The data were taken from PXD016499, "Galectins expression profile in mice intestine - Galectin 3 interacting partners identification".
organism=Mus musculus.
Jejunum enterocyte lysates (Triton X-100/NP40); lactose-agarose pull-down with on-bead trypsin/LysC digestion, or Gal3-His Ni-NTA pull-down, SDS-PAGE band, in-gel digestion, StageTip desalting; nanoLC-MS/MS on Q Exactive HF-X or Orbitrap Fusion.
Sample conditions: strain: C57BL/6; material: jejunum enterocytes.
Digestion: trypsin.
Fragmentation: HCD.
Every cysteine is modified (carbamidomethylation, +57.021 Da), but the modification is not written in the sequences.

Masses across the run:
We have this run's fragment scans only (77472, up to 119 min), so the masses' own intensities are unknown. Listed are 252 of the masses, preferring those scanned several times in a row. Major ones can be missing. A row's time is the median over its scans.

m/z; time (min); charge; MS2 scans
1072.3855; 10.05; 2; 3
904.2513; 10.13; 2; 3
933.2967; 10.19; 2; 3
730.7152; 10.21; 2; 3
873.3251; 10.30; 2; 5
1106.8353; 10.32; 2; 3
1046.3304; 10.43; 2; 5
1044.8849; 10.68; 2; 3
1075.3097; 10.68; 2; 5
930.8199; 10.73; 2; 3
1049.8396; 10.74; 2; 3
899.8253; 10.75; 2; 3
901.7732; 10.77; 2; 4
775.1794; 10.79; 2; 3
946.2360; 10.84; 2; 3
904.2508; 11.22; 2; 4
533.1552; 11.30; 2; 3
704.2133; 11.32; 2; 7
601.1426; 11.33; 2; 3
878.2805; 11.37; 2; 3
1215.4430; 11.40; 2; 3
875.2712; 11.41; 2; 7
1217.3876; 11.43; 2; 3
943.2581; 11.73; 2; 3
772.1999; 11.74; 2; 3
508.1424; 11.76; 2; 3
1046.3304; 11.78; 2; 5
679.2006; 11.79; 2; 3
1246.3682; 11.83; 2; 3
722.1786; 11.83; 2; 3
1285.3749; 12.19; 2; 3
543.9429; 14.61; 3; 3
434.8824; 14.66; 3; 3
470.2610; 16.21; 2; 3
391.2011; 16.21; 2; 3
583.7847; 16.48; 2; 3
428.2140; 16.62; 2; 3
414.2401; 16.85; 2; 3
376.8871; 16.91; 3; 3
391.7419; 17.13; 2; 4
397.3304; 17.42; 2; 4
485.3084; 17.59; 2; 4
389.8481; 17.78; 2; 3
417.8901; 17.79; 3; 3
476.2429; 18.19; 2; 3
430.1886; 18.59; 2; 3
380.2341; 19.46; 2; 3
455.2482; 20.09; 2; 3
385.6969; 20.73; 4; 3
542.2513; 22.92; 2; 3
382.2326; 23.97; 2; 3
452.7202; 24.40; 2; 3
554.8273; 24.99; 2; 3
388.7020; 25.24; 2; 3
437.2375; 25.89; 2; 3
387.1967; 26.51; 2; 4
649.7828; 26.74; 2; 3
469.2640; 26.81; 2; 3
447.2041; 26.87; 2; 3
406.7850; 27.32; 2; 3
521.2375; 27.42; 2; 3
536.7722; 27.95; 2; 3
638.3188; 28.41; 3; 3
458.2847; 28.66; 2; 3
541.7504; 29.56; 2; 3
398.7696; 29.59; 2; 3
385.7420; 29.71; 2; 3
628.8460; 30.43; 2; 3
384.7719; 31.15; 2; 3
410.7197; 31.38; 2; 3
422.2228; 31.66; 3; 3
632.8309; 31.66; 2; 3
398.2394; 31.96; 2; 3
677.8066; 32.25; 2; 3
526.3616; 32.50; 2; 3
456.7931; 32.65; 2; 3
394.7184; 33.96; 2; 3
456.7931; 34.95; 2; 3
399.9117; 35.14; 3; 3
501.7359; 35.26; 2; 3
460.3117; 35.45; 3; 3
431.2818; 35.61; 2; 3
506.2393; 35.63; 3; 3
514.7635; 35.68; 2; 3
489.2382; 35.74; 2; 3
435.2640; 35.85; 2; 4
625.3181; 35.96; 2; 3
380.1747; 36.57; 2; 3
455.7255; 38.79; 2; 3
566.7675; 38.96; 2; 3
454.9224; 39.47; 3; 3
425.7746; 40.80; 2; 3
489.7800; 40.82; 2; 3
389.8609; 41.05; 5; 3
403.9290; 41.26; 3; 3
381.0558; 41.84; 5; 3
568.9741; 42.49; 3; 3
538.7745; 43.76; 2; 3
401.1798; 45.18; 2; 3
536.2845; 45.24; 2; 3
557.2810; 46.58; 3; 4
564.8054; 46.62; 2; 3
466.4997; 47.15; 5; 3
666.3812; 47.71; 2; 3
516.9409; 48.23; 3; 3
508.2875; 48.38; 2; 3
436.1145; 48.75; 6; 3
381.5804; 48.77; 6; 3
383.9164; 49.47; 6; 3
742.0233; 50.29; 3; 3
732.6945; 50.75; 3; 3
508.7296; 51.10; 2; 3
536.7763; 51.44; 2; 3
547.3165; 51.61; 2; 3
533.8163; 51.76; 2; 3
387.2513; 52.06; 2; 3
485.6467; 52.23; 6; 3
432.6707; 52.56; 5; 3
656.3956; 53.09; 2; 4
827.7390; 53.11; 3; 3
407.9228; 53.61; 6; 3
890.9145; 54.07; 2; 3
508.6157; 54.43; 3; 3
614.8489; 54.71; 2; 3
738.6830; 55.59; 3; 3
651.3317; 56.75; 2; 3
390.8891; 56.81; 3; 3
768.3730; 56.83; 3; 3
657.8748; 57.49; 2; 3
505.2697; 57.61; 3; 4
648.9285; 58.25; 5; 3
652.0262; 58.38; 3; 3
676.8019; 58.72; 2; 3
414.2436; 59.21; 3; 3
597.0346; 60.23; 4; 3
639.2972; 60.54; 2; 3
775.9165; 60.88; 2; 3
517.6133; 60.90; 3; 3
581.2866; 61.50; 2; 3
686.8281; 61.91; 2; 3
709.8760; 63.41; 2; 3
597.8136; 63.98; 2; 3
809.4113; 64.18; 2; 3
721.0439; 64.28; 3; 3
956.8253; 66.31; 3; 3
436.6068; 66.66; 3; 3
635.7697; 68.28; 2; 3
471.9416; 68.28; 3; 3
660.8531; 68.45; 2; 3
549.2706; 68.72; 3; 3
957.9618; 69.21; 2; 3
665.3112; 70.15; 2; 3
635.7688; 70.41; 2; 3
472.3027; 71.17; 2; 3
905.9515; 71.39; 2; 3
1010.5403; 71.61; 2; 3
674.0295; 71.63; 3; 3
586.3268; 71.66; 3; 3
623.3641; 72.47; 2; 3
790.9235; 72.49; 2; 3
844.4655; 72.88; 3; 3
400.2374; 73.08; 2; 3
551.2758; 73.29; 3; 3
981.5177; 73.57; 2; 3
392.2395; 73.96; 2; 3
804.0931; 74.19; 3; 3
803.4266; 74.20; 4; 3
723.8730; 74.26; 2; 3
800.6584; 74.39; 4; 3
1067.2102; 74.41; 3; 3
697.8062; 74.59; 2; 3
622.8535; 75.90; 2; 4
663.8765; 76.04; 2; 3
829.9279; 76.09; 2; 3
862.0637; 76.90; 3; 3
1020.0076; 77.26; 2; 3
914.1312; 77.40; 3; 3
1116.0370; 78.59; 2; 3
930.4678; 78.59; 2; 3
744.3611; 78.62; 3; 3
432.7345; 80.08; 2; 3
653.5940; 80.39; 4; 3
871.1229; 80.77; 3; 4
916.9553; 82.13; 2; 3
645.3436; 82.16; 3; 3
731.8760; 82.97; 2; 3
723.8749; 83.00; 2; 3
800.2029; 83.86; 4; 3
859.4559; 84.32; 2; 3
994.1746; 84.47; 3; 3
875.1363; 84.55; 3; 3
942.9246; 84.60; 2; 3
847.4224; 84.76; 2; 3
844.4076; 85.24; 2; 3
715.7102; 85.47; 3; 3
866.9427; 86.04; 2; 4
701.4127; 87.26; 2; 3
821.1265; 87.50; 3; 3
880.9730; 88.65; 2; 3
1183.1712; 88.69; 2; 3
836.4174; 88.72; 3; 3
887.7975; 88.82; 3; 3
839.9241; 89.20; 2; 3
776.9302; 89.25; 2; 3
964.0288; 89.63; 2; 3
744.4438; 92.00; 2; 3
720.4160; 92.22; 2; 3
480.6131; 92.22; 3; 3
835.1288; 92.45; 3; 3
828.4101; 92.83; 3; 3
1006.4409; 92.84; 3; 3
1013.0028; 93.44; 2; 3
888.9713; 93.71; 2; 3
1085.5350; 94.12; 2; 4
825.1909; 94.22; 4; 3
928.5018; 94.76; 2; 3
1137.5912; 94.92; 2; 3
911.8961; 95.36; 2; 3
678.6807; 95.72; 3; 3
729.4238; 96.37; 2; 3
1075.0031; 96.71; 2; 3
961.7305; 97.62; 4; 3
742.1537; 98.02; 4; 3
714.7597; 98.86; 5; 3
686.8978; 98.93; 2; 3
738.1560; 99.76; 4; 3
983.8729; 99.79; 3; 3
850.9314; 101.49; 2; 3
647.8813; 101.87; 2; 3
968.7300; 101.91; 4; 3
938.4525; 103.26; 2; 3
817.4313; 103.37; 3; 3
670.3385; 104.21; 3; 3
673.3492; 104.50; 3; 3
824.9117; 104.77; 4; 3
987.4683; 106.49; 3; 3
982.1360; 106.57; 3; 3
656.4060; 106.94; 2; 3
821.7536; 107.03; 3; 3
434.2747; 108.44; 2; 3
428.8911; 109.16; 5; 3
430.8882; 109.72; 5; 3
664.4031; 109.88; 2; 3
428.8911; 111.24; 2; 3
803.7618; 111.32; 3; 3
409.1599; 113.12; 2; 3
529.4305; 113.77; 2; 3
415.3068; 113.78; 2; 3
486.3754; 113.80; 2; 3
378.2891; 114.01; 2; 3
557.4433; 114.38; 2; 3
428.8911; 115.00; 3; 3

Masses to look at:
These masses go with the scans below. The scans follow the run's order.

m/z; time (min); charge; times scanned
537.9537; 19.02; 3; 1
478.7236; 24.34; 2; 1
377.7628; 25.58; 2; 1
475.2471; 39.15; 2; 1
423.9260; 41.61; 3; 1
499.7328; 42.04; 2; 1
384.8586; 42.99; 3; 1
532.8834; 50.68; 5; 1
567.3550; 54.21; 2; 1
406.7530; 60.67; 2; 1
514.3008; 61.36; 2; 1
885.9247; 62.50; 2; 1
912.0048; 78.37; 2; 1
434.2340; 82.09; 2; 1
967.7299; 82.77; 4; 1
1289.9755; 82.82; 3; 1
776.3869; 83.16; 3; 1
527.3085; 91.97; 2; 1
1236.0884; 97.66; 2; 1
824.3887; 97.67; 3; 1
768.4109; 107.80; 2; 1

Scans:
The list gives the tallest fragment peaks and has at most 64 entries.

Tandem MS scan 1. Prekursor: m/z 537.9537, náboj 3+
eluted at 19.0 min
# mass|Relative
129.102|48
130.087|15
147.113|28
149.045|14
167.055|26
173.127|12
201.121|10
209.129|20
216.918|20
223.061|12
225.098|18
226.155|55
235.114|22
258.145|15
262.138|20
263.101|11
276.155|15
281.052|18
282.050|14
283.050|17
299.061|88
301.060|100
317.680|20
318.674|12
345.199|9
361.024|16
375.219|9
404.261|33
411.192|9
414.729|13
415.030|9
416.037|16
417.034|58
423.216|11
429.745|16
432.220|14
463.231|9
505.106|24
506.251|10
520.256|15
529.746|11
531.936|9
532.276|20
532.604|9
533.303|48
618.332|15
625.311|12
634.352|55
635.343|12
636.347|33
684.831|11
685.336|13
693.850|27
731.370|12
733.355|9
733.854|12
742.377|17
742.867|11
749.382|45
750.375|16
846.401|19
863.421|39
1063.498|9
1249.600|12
Explained peaks: 129.102 [y1-H2O]; 130.087 [y1-NH3]; 147.113 [y1]; 173.127 [int. SL-CO]; 201.121 [int. SL]; 209.129 [b2-NH3]; 225.098 [int. HS]; 226.155 [b2]; 317.680 [y5²⁺]; 318.674 [b6²⁺]; 345.199 [b3-H2O]; 375.219 [b7²⁺]; 404.261 [y3]; 432.220 [y7²⁺]; 532.276 [y9²⁺]; 533.303 [y4]; 618.332 [b6-H2O]; 634.352 [y5]; 636.347 [b6]; 685.336 [y12-NH3²⁺]; 693.850 [y12²⁺]; 731.370 [y6-H2O]; 742.377 [y13²⁺]; 749.382 [y6]; 846.401 [y7-NH3]; 863.421 [y7]
Plausible peptides: {"KPHSVSLNDTETRK": "secure"}

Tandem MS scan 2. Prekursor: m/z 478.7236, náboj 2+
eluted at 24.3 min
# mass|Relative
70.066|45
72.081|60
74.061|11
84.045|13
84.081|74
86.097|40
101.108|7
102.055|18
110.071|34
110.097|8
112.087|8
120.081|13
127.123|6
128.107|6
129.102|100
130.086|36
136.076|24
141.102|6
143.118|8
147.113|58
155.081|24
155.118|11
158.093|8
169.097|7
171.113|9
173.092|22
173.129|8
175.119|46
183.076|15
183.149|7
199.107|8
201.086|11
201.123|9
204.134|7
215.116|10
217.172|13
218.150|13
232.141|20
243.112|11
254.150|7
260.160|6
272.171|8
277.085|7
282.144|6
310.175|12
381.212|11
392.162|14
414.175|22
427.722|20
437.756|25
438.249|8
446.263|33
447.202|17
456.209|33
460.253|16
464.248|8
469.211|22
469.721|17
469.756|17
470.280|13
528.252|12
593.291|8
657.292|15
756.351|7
Explained peaks: 72.081 [imm(V)]; 84.045 [imm(E-H2O)]; 84.081 [imm(K-NH3)]; 101.108 [imm(K)]; 102.055 [a1]; 129.102 [y1-H2O]; 130.086 [y1-NH3]; 136.076 [imm(Y)]; 147.113 [y1]; 173.092 [a2]; 183.076 [b2-H2O]; 201.086 [b2]; 282.144 [b3-H2O]; 310.175 [y2]; 381.212 [y3]; 464.248 [y4-CH4SO]; 469.721 [precursor-H2O²⁺]; 528.252 [y4]; 593.291 [y5-CH4SO]; 657.292 [y5]; 756.351 [y6]
Plausible peptides: {"EAVEM[+15.9949]AYK": "secure"}

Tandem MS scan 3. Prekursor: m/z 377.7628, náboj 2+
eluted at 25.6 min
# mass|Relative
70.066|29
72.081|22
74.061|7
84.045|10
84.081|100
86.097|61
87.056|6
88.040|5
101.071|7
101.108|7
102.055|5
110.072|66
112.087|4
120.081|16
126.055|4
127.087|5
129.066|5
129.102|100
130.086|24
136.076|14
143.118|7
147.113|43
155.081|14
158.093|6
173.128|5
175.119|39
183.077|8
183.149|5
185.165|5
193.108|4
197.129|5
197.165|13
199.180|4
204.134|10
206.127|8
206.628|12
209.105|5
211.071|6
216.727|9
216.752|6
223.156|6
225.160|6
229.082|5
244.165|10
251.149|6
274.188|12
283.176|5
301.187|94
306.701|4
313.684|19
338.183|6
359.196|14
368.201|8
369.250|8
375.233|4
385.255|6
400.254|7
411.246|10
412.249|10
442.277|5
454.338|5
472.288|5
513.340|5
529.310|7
Explained peaks: 70.066 [imm(P)]; 72.081 [imm(V)]; 84.081 [imm(K-NH3)]; 86.097 [imm(L/I)]; 101.108 [a1]; 129.102 [y1-H2O]; 130.086 [y1-NH3]; 147.113 [y1]; 204.134 [y2]; 225.160 [b2-NH3]; 283.176 [y3-H2O]; 301.187 [y3]; 369.250 [precursor-NH3²⁺]; 400.254 [y4]; 454.338 [b4]; 513.340 [y5]
Plausible peptides: {"KLLVPGK": "secure"}

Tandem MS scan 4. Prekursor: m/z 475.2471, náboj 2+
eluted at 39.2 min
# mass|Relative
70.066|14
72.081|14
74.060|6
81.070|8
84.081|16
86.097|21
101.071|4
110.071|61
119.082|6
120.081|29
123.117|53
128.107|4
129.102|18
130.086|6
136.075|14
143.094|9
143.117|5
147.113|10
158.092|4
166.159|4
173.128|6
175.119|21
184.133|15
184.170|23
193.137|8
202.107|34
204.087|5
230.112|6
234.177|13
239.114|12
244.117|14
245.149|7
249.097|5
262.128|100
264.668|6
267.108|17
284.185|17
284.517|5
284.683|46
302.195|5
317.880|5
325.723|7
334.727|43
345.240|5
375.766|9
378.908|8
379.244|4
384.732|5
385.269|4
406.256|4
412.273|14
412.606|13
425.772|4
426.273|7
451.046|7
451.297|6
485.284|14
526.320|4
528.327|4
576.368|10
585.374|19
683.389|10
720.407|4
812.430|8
Explained peaks: 74.060 [imm(T)]; 86.097 [imm(L/I)]; 110.071 [imm(H)]; 120.081 [imm(F)]; 158.092 [y1-NH3]; 175.119 [y1]; 239.114 [a2]; 249.097 [b2-H2O]; 267.108 [b2]; 683.389 [y5]; 812.430 [y6]
Plausible peptides: {"HETFFIR": "secure"}

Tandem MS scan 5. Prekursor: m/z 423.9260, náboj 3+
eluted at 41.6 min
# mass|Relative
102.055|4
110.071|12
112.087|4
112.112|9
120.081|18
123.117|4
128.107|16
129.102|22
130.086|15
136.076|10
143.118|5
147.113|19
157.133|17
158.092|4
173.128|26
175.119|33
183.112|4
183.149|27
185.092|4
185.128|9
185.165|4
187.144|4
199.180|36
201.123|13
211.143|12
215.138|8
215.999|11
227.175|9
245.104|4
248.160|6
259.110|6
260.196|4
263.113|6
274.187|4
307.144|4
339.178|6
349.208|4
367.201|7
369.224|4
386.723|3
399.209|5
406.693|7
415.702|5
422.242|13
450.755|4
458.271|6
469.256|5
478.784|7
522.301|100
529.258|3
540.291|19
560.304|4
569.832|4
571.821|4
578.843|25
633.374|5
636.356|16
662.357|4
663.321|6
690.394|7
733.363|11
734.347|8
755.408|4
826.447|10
Explained peaks: 112.087 [imm(R-NH3)]; 158.092 [y1-NH3]; 175.119 [y1]; 199.180 [a2]; 227.175 [b2]; 274.187 [y2]; 349.208 [y6-H2O²⁺]; 386.723 [y7²⁺]; 422.242 [y8²⁺]; 458.271 [y4]; 478.784 [y9²⁺]; 522.301 [y10²⁺]; 569.832 [y11-H2O²⁺]; 578.843 [y11²⁺]; 755.408 [y7-NH3]; 826.447 [y8-NH3]
Plausible peptides: {"LLSIAGTRPSVR": "secure"}

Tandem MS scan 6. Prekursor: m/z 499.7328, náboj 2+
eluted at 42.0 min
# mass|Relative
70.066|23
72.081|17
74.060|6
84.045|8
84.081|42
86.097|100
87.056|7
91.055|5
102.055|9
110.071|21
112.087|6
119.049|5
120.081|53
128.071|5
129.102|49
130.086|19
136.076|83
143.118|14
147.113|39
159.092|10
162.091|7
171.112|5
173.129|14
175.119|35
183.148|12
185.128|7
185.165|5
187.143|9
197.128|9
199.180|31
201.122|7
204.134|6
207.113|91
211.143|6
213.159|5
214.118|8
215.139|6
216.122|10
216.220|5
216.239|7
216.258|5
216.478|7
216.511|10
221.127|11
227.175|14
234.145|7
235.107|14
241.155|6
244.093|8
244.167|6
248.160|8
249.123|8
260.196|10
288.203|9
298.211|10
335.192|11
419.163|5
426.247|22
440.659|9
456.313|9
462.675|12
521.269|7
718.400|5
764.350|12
Explained peaks: 74.060 [imm(T)]; 84.045 [imm(Q-NH3)]; 84.081 [imm(K-NH3)]; 120.081 [imm(F)]; 129.102 [y1-H2O]; 130.086 [y1-NH3]; 147.113 [y1]; 159.092 [imm(W)]; 207.113 [a2]; 234.145 [y2]; 235.107 [b2]; 335.192 [y3]; 521.269 [y4]; 764.350 [y6]
Plausible peptides: {"SFDQWTSK": "secure"}

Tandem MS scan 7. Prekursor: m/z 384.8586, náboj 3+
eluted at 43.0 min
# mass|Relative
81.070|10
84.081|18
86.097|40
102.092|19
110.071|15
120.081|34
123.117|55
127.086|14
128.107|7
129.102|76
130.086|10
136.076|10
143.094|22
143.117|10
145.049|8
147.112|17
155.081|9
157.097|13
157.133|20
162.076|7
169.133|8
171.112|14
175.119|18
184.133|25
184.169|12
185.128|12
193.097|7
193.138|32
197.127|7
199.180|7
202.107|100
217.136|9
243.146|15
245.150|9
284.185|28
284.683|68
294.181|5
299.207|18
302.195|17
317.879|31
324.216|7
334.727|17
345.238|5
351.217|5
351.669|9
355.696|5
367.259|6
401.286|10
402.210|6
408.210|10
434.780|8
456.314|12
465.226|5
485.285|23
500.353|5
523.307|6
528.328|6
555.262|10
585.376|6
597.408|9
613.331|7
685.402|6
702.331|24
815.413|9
Explained peaks: no assignments
Plausible peptides: no reliable match

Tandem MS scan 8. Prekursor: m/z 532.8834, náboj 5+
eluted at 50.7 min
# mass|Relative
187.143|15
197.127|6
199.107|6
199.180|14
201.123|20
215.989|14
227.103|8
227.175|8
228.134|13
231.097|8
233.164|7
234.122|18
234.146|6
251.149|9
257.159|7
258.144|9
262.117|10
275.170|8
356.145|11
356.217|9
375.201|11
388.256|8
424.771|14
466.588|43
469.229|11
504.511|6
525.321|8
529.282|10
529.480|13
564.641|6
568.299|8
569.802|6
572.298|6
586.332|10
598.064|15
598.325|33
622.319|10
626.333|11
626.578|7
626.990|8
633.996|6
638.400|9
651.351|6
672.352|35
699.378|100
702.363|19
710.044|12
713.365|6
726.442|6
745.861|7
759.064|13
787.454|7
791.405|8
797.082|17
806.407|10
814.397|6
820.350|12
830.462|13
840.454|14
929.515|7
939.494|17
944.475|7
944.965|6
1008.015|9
Explained peaks: 257.159 [y2-H2O]; 258.144 [y2-NH3]; 275.170 [y2]; 375.201 [int. INF]; 388.256 [y3]; 424.771 [y7²⁺]; 525.321 [y4]; 529.282 [precursor-H2O⁵⁺]; 529.480 [precursor-NH3⁵⁺]; 564.641 [y13³⁺]; 638.400 [y5]; 672.352 [y16³⁺]; 710.044 [y17³⁺]; 759.064 [y18³⁺]; 797.082 [y19³⁺]; 939.494 [y15²⁺]; 1008.015 [y16²⁺]
Plausible peptides: {"GTINFLHADCDKFRHPLLHIQK": "secure"}

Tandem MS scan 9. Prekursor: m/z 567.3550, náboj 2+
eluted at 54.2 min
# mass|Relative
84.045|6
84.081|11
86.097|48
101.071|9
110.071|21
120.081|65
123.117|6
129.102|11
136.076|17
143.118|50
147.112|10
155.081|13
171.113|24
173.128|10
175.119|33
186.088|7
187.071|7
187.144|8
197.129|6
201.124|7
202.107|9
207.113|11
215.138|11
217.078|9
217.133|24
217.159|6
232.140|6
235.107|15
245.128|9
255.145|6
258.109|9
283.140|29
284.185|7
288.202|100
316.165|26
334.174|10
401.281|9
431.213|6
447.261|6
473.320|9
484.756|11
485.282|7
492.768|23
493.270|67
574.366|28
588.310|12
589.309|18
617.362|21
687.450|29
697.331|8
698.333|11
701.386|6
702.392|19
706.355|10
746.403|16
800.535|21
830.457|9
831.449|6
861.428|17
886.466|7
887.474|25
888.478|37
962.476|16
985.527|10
Explained peaks: 84.081 [imm(K-NH3)]; 86.097 [imm(L/I)]; 120.081 [imm(F)]; 129.102 [y1-H2O]; 147.112 [y1]; 207.113 [a2]; 235.107 [b2]; 316.165 [b3-H2O]; 334.174 [b3]; 447.261 [b4]; 473.320 [y4]; 574.366 [y5]; 687.450 [y6]; 800.535 [y7]
Plausible peptides: {"FSVLITGLRK": "secure"}

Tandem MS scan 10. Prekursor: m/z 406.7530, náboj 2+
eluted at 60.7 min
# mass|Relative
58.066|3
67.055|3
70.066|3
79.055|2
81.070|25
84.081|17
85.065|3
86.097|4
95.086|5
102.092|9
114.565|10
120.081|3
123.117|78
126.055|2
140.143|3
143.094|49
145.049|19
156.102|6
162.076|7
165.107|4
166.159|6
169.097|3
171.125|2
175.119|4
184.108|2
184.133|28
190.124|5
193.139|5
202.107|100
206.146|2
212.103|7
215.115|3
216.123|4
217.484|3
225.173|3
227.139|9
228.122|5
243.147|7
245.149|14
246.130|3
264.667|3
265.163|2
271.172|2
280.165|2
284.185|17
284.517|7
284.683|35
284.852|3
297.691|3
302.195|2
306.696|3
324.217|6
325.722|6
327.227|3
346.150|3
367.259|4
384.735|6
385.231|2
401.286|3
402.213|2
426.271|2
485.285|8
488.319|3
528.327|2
Explained peaks: 70.066 [imm(P)]; 86.097 [imm(L/I)]; 175.119 [y1]; 184.108 [a2]; 212.103 [b2]; 271.172 [y2-NH3]; 488.319 [y4]
Plausible peptides: {"NPITVIR": "probable"}

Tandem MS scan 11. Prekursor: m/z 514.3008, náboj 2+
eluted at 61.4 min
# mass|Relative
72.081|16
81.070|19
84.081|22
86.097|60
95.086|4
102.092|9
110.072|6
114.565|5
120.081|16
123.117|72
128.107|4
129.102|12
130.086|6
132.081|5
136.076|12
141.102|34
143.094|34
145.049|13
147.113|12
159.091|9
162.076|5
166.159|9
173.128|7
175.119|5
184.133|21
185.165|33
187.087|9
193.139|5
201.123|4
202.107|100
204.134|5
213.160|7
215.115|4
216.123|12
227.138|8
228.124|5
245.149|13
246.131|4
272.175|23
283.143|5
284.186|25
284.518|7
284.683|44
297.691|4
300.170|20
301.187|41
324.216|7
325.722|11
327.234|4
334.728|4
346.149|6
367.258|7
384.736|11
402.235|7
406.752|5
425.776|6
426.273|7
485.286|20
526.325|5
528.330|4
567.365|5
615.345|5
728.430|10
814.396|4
Explained peaks: 72.081 [imm(V)]; 84.081 [imm(K-NH3)]; 86.097 [imm(L/I)]; 129.102 [y1-H2O]; 130.086 [y1-NH3]; 147.113 [y1]; 159.091 [imm(W)]; 204.134 [y2]; 272.175 [a2]; 300.170 [b2]; 301.187 [y3]; 402.235 [y4]; 615.345 [y6]; 728.430 [y7]
Plausible peptides: {"LWLNVTPGK": "secure"}

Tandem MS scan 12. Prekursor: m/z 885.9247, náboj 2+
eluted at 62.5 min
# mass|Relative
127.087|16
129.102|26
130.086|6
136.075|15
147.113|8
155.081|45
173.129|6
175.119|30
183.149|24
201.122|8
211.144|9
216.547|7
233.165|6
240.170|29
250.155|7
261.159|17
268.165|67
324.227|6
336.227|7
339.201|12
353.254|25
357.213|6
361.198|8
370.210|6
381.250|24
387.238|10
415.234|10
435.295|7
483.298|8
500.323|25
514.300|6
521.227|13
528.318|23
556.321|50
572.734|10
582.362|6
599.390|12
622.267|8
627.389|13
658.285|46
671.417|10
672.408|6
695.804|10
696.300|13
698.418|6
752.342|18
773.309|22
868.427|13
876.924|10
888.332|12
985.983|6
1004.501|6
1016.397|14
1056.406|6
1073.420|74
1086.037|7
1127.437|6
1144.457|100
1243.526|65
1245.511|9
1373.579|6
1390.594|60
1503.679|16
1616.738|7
Explained peaks: 127.087 [a2]; 155.081 [b2]; 175.119 [y1]; 183.149 [int. PI-CO]; 211.144 [int. PI]; 233.165 [int. LF-CO]; 240.170 [a3]; 250.155 [b3-H2O]; 261.159 [int. LF]; 268.165 [b3]; 324.227 [int. PIL]; 353.254 [a4]; 361.198 [y2]; 381.250 [b4]; 500.323 [a5]; 521.227 [y3]; 528.318 [b5]; 572.734 [y9²⁺]; 599.390 [a6]; 622.267 [y10²⁺]; 627.389 [b6]; 658.285 [y4]; 695.804 [y11²⁺]; 696.300 [y11²⁺ M+1]; 698.418 [b7]; 752.342 [y12²⁺]; 773.309 [y5]; 876.924 [precursor-H2O²⁺]; 888.332 [y6]; 1016.397 [y7]; 1073.420 [y8]; 1127.437 [y9-NH3]; 1144.457 [y9]; 1243.526 [y10]; 1373.579 [y11-NH3]; 1390.594 [y11]; 1503.679 [y12]
Plausible peptides: {"GPILFVAGQDDHCWR": "secure"}

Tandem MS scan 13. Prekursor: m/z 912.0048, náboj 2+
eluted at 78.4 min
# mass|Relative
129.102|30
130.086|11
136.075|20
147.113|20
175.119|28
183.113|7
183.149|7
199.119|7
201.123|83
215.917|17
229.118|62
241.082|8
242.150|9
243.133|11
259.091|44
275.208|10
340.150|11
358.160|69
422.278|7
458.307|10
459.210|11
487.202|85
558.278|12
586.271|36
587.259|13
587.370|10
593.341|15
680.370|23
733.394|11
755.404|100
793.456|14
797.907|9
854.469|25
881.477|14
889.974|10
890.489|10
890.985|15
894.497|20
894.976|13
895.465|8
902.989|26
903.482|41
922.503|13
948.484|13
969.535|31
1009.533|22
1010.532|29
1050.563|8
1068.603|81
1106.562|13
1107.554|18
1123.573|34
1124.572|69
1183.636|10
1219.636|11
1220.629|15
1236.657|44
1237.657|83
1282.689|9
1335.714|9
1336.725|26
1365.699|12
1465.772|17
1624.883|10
Explained peaks: 175.119 [y1]; 199.119 [b1]; 242.150 [int. GAI]; 458.307 [y4]; 755.404 [b7]; 854.469 [b8]; 903.482 [precursor-NH3²⁺]; 969.535 [y9]; 1068.603 [y10]; 1183.636 [y11]; 1219.636 [b12-NH3]; 1220.629 [b12-NH3 M+1]; 1236.657 [b12]; 1282.689 [y12]; 1365.699 [b13]; 1624.883 [y16]
Plausible peptides: {"[+42.0106]-RTGAIVDVPVGEELLGR": "favoured"}

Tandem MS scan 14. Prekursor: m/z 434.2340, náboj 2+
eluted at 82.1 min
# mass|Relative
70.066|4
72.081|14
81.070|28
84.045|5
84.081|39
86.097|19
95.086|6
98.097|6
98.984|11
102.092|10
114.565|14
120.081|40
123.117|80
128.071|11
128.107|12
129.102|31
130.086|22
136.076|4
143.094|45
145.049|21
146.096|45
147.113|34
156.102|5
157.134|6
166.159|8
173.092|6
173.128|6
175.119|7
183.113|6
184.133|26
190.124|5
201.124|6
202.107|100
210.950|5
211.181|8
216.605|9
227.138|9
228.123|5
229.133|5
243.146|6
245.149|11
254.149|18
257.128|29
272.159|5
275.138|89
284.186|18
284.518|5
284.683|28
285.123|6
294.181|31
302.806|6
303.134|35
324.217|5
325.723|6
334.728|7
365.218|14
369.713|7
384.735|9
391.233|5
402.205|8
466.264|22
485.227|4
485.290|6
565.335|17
Explained peaks: 72.081 [imm(V)]; 84.045 [imm(E-H2O)]; 84.081 [imm(K-NH3)]; 120.081 [imm(F)]; 128.071 [a1]; 129.102 [y1-H2O]; 130.086 [y1-NH3]; 147.113 [y1]; 254.149 [int. VTA-H2O]; 272.159 [int. VTA]; 275.138 [a2]; 285.123 [b2-H2O]; 294.181 [y2]; 303.134 [b2]; 365.218 [y3]; 402.205 [b3]; 466.264 [y4]; 565.335 [y5]
Plausible peptides: {"[+26.0157]-EFVTAFK": "favoured"}

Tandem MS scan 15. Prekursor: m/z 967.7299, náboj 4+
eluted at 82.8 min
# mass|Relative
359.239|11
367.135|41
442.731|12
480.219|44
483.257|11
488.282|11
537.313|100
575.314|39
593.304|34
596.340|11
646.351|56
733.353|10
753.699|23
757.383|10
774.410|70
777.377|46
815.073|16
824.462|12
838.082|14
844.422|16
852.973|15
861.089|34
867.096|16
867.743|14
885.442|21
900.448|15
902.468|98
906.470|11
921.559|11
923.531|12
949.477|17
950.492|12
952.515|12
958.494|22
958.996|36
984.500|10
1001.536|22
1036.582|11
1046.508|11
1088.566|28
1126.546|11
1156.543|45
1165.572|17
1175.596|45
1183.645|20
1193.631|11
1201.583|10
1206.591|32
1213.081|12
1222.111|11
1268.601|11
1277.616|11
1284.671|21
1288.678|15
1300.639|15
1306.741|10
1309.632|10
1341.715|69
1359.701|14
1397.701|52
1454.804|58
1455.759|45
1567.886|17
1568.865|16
Explained peaks: 359.239 [y3]; 442.731 [y8-H2O²⁺]; 483.257 [int. PGSLQ]; 488.282 [y4]; 575.314 [y5]; 596.340 [int. PGSLQI]; 646.351 [y6]; 733.353 [b7]; 757.383 [y7-NH3]; 774.410 [y7]; 885.442 [y8-NH3]; 902.468 [y8]; 984.500 [y9-NH3]; 1001.536 [y9]; 1088.566 [y10]; 1156.543 [y20²⁺]; 1175.596 [y11]; 1206.591 [y32³⁺]; 1213.081 [y21²⁺]; 1268.601 [y22-NH3²⁺]; 1288.678 [y12]; 1341.715 [y13-H2O]
Plausible peptides: {"YSPGSLQILDQLQLPEHCHYEALSSVQQASEAIR": "probable"}
Another precursor seems to contribute: DNHLLGTFDLTGIPPAPR, 2+, precursor 967.51. Ions: 367.135 [b3]; 480.219 [b4]; 537.313 [y5]; 593.304 [b5]; 1036.582 [y10]; 1126.546 [b10]; 1183.645 [y11]; 1397.701 [b13]; 1454.804 [y14]; 1567.886 [y15]

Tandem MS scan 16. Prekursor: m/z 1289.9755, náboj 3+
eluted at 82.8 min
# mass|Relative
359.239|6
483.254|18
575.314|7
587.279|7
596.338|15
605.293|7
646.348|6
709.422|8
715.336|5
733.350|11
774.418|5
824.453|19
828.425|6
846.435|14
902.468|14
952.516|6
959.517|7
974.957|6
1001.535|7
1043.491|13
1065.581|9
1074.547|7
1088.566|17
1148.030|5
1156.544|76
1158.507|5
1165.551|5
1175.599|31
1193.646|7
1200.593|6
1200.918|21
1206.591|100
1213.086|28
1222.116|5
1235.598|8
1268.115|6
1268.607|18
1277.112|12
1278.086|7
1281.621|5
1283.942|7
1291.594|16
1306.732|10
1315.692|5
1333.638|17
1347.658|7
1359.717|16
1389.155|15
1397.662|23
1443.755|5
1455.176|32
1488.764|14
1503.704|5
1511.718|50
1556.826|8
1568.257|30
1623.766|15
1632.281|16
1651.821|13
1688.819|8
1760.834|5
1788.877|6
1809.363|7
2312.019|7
Same neutral mass as scan 15, in a different charge state and at about the same time. The peaks in common include that scan's y6, y7, y8, y9, y10, y11, y20²⁺ and y21²⁺.
Explained peaks: 359.239 [y3]; 483.254 [int. PGSLQ]; 575.314 [y5]; 587.279 [b6-H2O]; 596.338 [int. PGSLQI]; 605.293 [b6]; 646.348 [y6]; 715.336 [b7-H2O]; 733.350 [b7]; 774.418 [y7]; 828.425 [b8-H2O]; 846.435 [b8]; 902.468 [y8]; 959.517 [b9]; 974.957 [y17²⁺]; 1001.535 [y9]; 1043.491 [y18²⁺]; 1074.547 [b10]; 1088.566 [y10]; 1148.030 [y20-NH3²⁺]; 1156.544 [y20²⁺]; 1175.599 [y11]; 1213.086 [y21²⁺]; 1268.115 [y22-H2O²⁺]; 1268.607 [y22-NH3²⁺]; 1277.112 [y22²⁺]; 1281.621 [b22-H2O²⁺]; 1283.942 [precursor-H2O³⁺]; 1315.692 [b12]; 1333.638 [y23²⁺]; 1359.717 [y13]; 1389.155 [y24-NH3²⁺]; 1397.662 [y24²⁺]; 1443.755 [b13]; 1455.176 [y25²⁺]; 1488.764 [y14]; 1511.718 [y26²⁺]; 1556.826 [b14]; 1568.257 [y27²⁺]; 1623.766 [y28-NH3²⁺]; 1632.281 [y28²⁺]; 1651.821 [y15]; 1688.819 [y29²⁺]; 1788.877 [y16]
Plausible peptides: {"YSPGSLQILDQLQLPEHCHYEALSSVQQASEAIR": "secure"}

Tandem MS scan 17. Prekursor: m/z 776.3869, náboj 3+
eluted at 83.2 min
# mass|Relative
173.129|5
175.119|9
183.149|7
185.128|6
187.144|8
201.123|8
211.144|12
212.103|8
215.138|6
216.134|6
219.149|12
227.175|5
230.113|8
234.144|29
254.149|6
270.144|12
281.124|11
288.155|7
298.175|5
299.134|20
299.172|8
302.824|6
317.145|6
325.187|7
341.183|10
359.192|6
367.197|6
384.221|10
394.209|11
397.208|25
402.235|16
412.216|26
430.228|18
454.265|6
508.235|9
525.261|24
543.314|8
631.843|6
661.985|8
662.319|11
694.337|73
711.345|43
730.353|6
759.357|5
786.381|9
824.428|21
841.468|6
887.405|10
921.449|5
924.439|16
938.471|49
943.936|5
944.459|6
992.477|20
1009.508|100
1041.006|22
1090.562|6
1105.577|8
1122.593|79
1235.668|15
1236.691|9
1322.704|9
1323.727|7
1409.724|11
Explained peaks: 216.134 [y2-H2O]; 219.149 [a2]; 234.144 [y2]; 661.985 [y17³⁺]; 662.319 [y17³⁺ M+1]; 694.337 [y18³⁺]; 887.405 [y15²⁺]; 992.477 [y8]; 1041.006 [y18²⁺]
Plausible peptides: {"FVPPLMETVSSFRPNDFESK": "probable"}
Another precursor seems to contribute: AASSLLANLWQYSK, 2+, precursor 776.41. Ions: 230.113 [b3]; 317.145 [b4]; 397.208 [y3]; 430.228 [b5]; 543.314 [b6]; 711.345 [y5]; 824.428 [y6]; 938.471 [y7]; 1009.508 [y8]; 1122.593 [y9]; 1235.668 [y10]; 1322.704 [y11]

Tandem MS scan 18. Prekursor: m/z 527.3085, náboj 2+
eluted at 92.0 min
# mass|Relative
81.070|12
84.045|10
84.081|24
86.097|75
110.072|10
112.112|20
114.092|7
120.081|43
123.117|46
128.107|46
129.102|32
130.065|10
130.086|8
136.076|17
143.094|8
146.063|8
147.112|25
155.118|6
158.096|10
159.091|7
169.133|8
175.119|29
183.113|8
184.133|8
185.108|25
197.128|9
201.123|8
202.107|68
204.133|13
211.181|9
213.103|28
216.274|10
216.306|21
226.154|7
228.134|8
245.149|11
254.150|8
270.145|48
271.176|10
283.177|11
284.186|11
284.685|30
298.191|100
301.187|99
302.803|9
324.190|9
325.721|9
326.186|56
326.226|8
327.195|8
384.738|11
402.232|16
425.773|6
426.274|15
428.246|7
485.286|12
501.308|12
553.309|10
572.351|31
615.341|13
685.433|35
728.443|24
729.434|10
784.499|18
Compared with scan 11, the neutral mass is about 26.02 Da heavier. The peaks in common include scan 11's y1, y2, y3, y4, y6 and y7. Moved by the same mass: that scan's b2 to 326.186.
Explained peaks: 84.081 [imm(K-NH3)]; 86.097 [imm(L/I)]; 112.112 [a1]; 129.102 [y1-H2O]; 130.086 [y1-NH3]; 147.112 [y1]; 159.091 [imm(W)]; 204.133 [y2]; 283.177 [y3-H2O]; 298.191 [a2]; 301.187 [y3]; 326.186 [b2]; 402.232 [y4]; 428.246 [int. LNVT]; 501.308 [y5]; 553.309 [b4]; 615.341 [y6]; 728.443 [y7]
Plausible peptides: {"[+26.0157]-LWLNVTPGK": "probable"}

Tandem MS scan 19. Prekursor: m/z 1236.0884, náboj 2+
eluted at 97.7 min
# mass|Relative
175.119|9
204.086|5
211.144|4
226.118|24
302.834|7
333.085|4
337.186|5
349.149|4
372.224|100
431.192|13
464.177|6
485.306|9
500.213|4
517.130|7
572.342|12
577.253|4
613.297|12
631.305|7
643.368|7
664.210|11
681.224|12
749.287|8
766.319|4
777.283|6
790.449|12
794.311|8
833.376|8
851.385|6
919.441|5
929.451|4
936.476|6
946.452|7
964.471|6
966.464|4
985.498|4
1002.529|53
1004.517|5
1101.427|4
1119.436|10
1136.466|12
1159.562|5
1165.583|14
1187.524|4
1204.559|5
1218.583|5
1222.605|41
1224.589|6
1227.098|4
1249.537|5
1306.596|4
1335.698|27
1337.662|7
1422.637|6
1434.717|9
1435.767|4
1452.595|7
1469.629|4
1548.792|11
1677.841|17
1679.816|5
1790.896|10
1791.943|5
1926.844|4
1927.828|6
Explained peaks: 211.144 [int. IP]; 226.118 [int. PQ]; 333.085 [b3]; 349.149 [int. SNF]; 372.224 [y3]; 431.192 [int. PDFA]; 464.177 [int. DSNF]; 485.306 [y4]; 517.130 [b5-NH3]; 572.342 [y5]; 631.305 [int. PDFASI]; 643.368 [y6]; 664.210 [b6-NH3]; 681.224 [b6]; 766.319 [a7]; 777.283 [b7-NH3]; 790.449 [y7]; 794.311 [b7]; 985.498 [y9-NH3]; 1002.529 [y9]; 1119.436 [b10-NH3]; 1136.466 [b10]; 1165.583 [y10]; 1222.605 [y11]; 1227.098 [precursor-H2O²⁺]; 1249.537 [b11]; 1306.596 [b12]; 1335.698 [y12]; 1452.595 [b13-NH3]; 1469.629 [b13]; 1548.792 [y14]; 1677.841 [y15]
Plausible peptides: {"GCDSNFIENVLGYPDFASIPQK": "probable"}

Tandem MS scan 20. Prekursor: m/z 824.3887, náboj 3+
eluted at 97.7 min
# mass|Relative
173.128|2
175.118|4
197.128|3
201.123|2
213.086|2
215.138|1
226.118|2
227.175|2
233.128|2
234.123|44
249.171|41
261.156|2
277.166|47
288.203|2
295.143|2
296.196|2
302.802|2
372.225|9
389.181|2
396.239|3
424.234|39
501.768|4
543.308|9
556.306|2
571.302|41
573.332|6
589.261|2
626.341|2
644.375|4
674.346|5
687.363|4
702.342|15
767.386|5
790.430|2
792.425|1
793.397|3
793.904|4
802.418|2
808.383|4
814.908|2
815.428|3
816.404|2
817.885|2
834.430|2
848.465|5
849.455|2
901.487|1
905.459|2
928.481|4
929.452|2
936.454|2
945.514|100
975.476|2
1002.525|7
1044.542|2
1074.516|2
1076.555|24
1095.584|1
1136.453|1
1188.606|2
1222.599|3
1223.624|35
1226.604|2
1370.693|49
Same neutral mass as scan 19, at another charge and at about the same time. Shared peaks include scan 19's b10, y3, y7, y9 and y11.
Explained peaks: 372.225 [y3]; 501.768 [y9²⁺]; 626.341 [y6-NH3]; 790.430 [y7]; 905.459 [y8]; 1002.525 [y9]; 1136.453 [b10]; 1222.599 [y11]
Plausible peptides: {"GCDSNFIENVLGYPDFASIPQK": "probable"}

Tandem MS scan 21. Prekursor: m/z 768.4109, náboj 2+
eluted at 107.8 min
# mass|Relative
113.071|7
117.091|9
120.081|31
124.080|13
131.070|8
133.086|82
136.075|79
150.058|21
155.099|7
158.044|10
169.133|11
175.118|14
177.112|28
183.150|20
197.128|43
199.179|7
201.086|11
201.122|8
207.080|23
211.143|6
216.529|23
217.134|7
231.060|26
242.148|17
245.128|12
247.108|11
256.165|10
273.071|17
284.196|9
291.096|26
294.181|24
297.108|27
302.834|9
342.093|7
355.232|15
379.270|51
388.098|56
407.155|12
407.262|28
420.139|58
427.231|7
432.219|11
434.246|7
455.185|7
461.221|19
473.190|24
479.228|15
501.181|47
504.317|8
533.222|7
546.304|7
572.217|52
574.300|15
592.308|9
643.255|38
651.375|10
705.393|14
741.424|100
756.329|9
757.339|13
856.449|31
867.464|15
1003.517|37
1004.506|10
Explained peaks: 120.081 [imm(F)]; 136.075 [imm(Y)]; 169.133 [a2]; 197.128 [b2]; 294.181 [b3]; 297.108 [y2]; 355.232 [int. LLQ]; 379.270 [a4]; 407.155 [y3-H2O]; 407.262 [b4]; 479.228 [int. PFFS]; 504.317 [b5]; 592.308 [int. PFFSL]; 705.393 [int. PFFSLL]; 867.464 [b8-H2O]
Plausible peptides: {"[+26.0157]-LGPIPFFSLLQYD": "favoured"}

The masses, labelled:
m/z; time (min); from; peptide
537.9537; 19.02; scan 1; KPHSVSLNDTETRK
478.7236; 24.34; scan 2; EAVEM[+15.9949]AYK
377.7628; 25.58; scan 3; KLLVPGK
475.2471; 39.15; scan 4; HETFFIR
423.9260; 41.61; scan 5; LLSIAGTRPSVR
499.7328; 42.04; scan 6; SFDQWTSK
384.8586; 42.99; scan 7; unknown
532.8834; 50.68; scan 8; GTINFLHADCDKFRHPLLHIQK
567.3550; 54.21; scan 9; FSVLITGLRK
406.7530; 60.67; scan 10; NPITVIR
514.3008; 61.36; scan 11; LWLNVTPGK
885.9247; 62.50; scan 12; GPILFVAGQDDHCWR
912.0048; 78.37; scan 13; [+42.0106]-RTGAIVDVPVGEELLGR (uncertain)
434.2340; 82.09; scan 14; [+26.0157]-EFVTAFK (uncertain)
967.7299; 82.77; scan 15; YSPGSLQILDQLQLPEHCHYEALSSVQQASEAIR
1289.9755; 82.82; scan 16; YSPGSLQILDQLQLPEHCHYEALSSVQQASEAIR
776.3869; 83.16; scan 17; FVPPLMETVSSFRPNDFESK
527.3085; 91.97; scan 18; [+26.0157]-LWLNVTPGK
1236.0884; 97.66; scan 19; GCDSNFIENVLGYPDFASIPQK
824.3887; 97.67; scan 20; GCDSNFIENVLGYPDFASIPQK
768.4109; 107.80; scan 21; [+26.0157]-LGPIPFFSLLQYD (uncertain)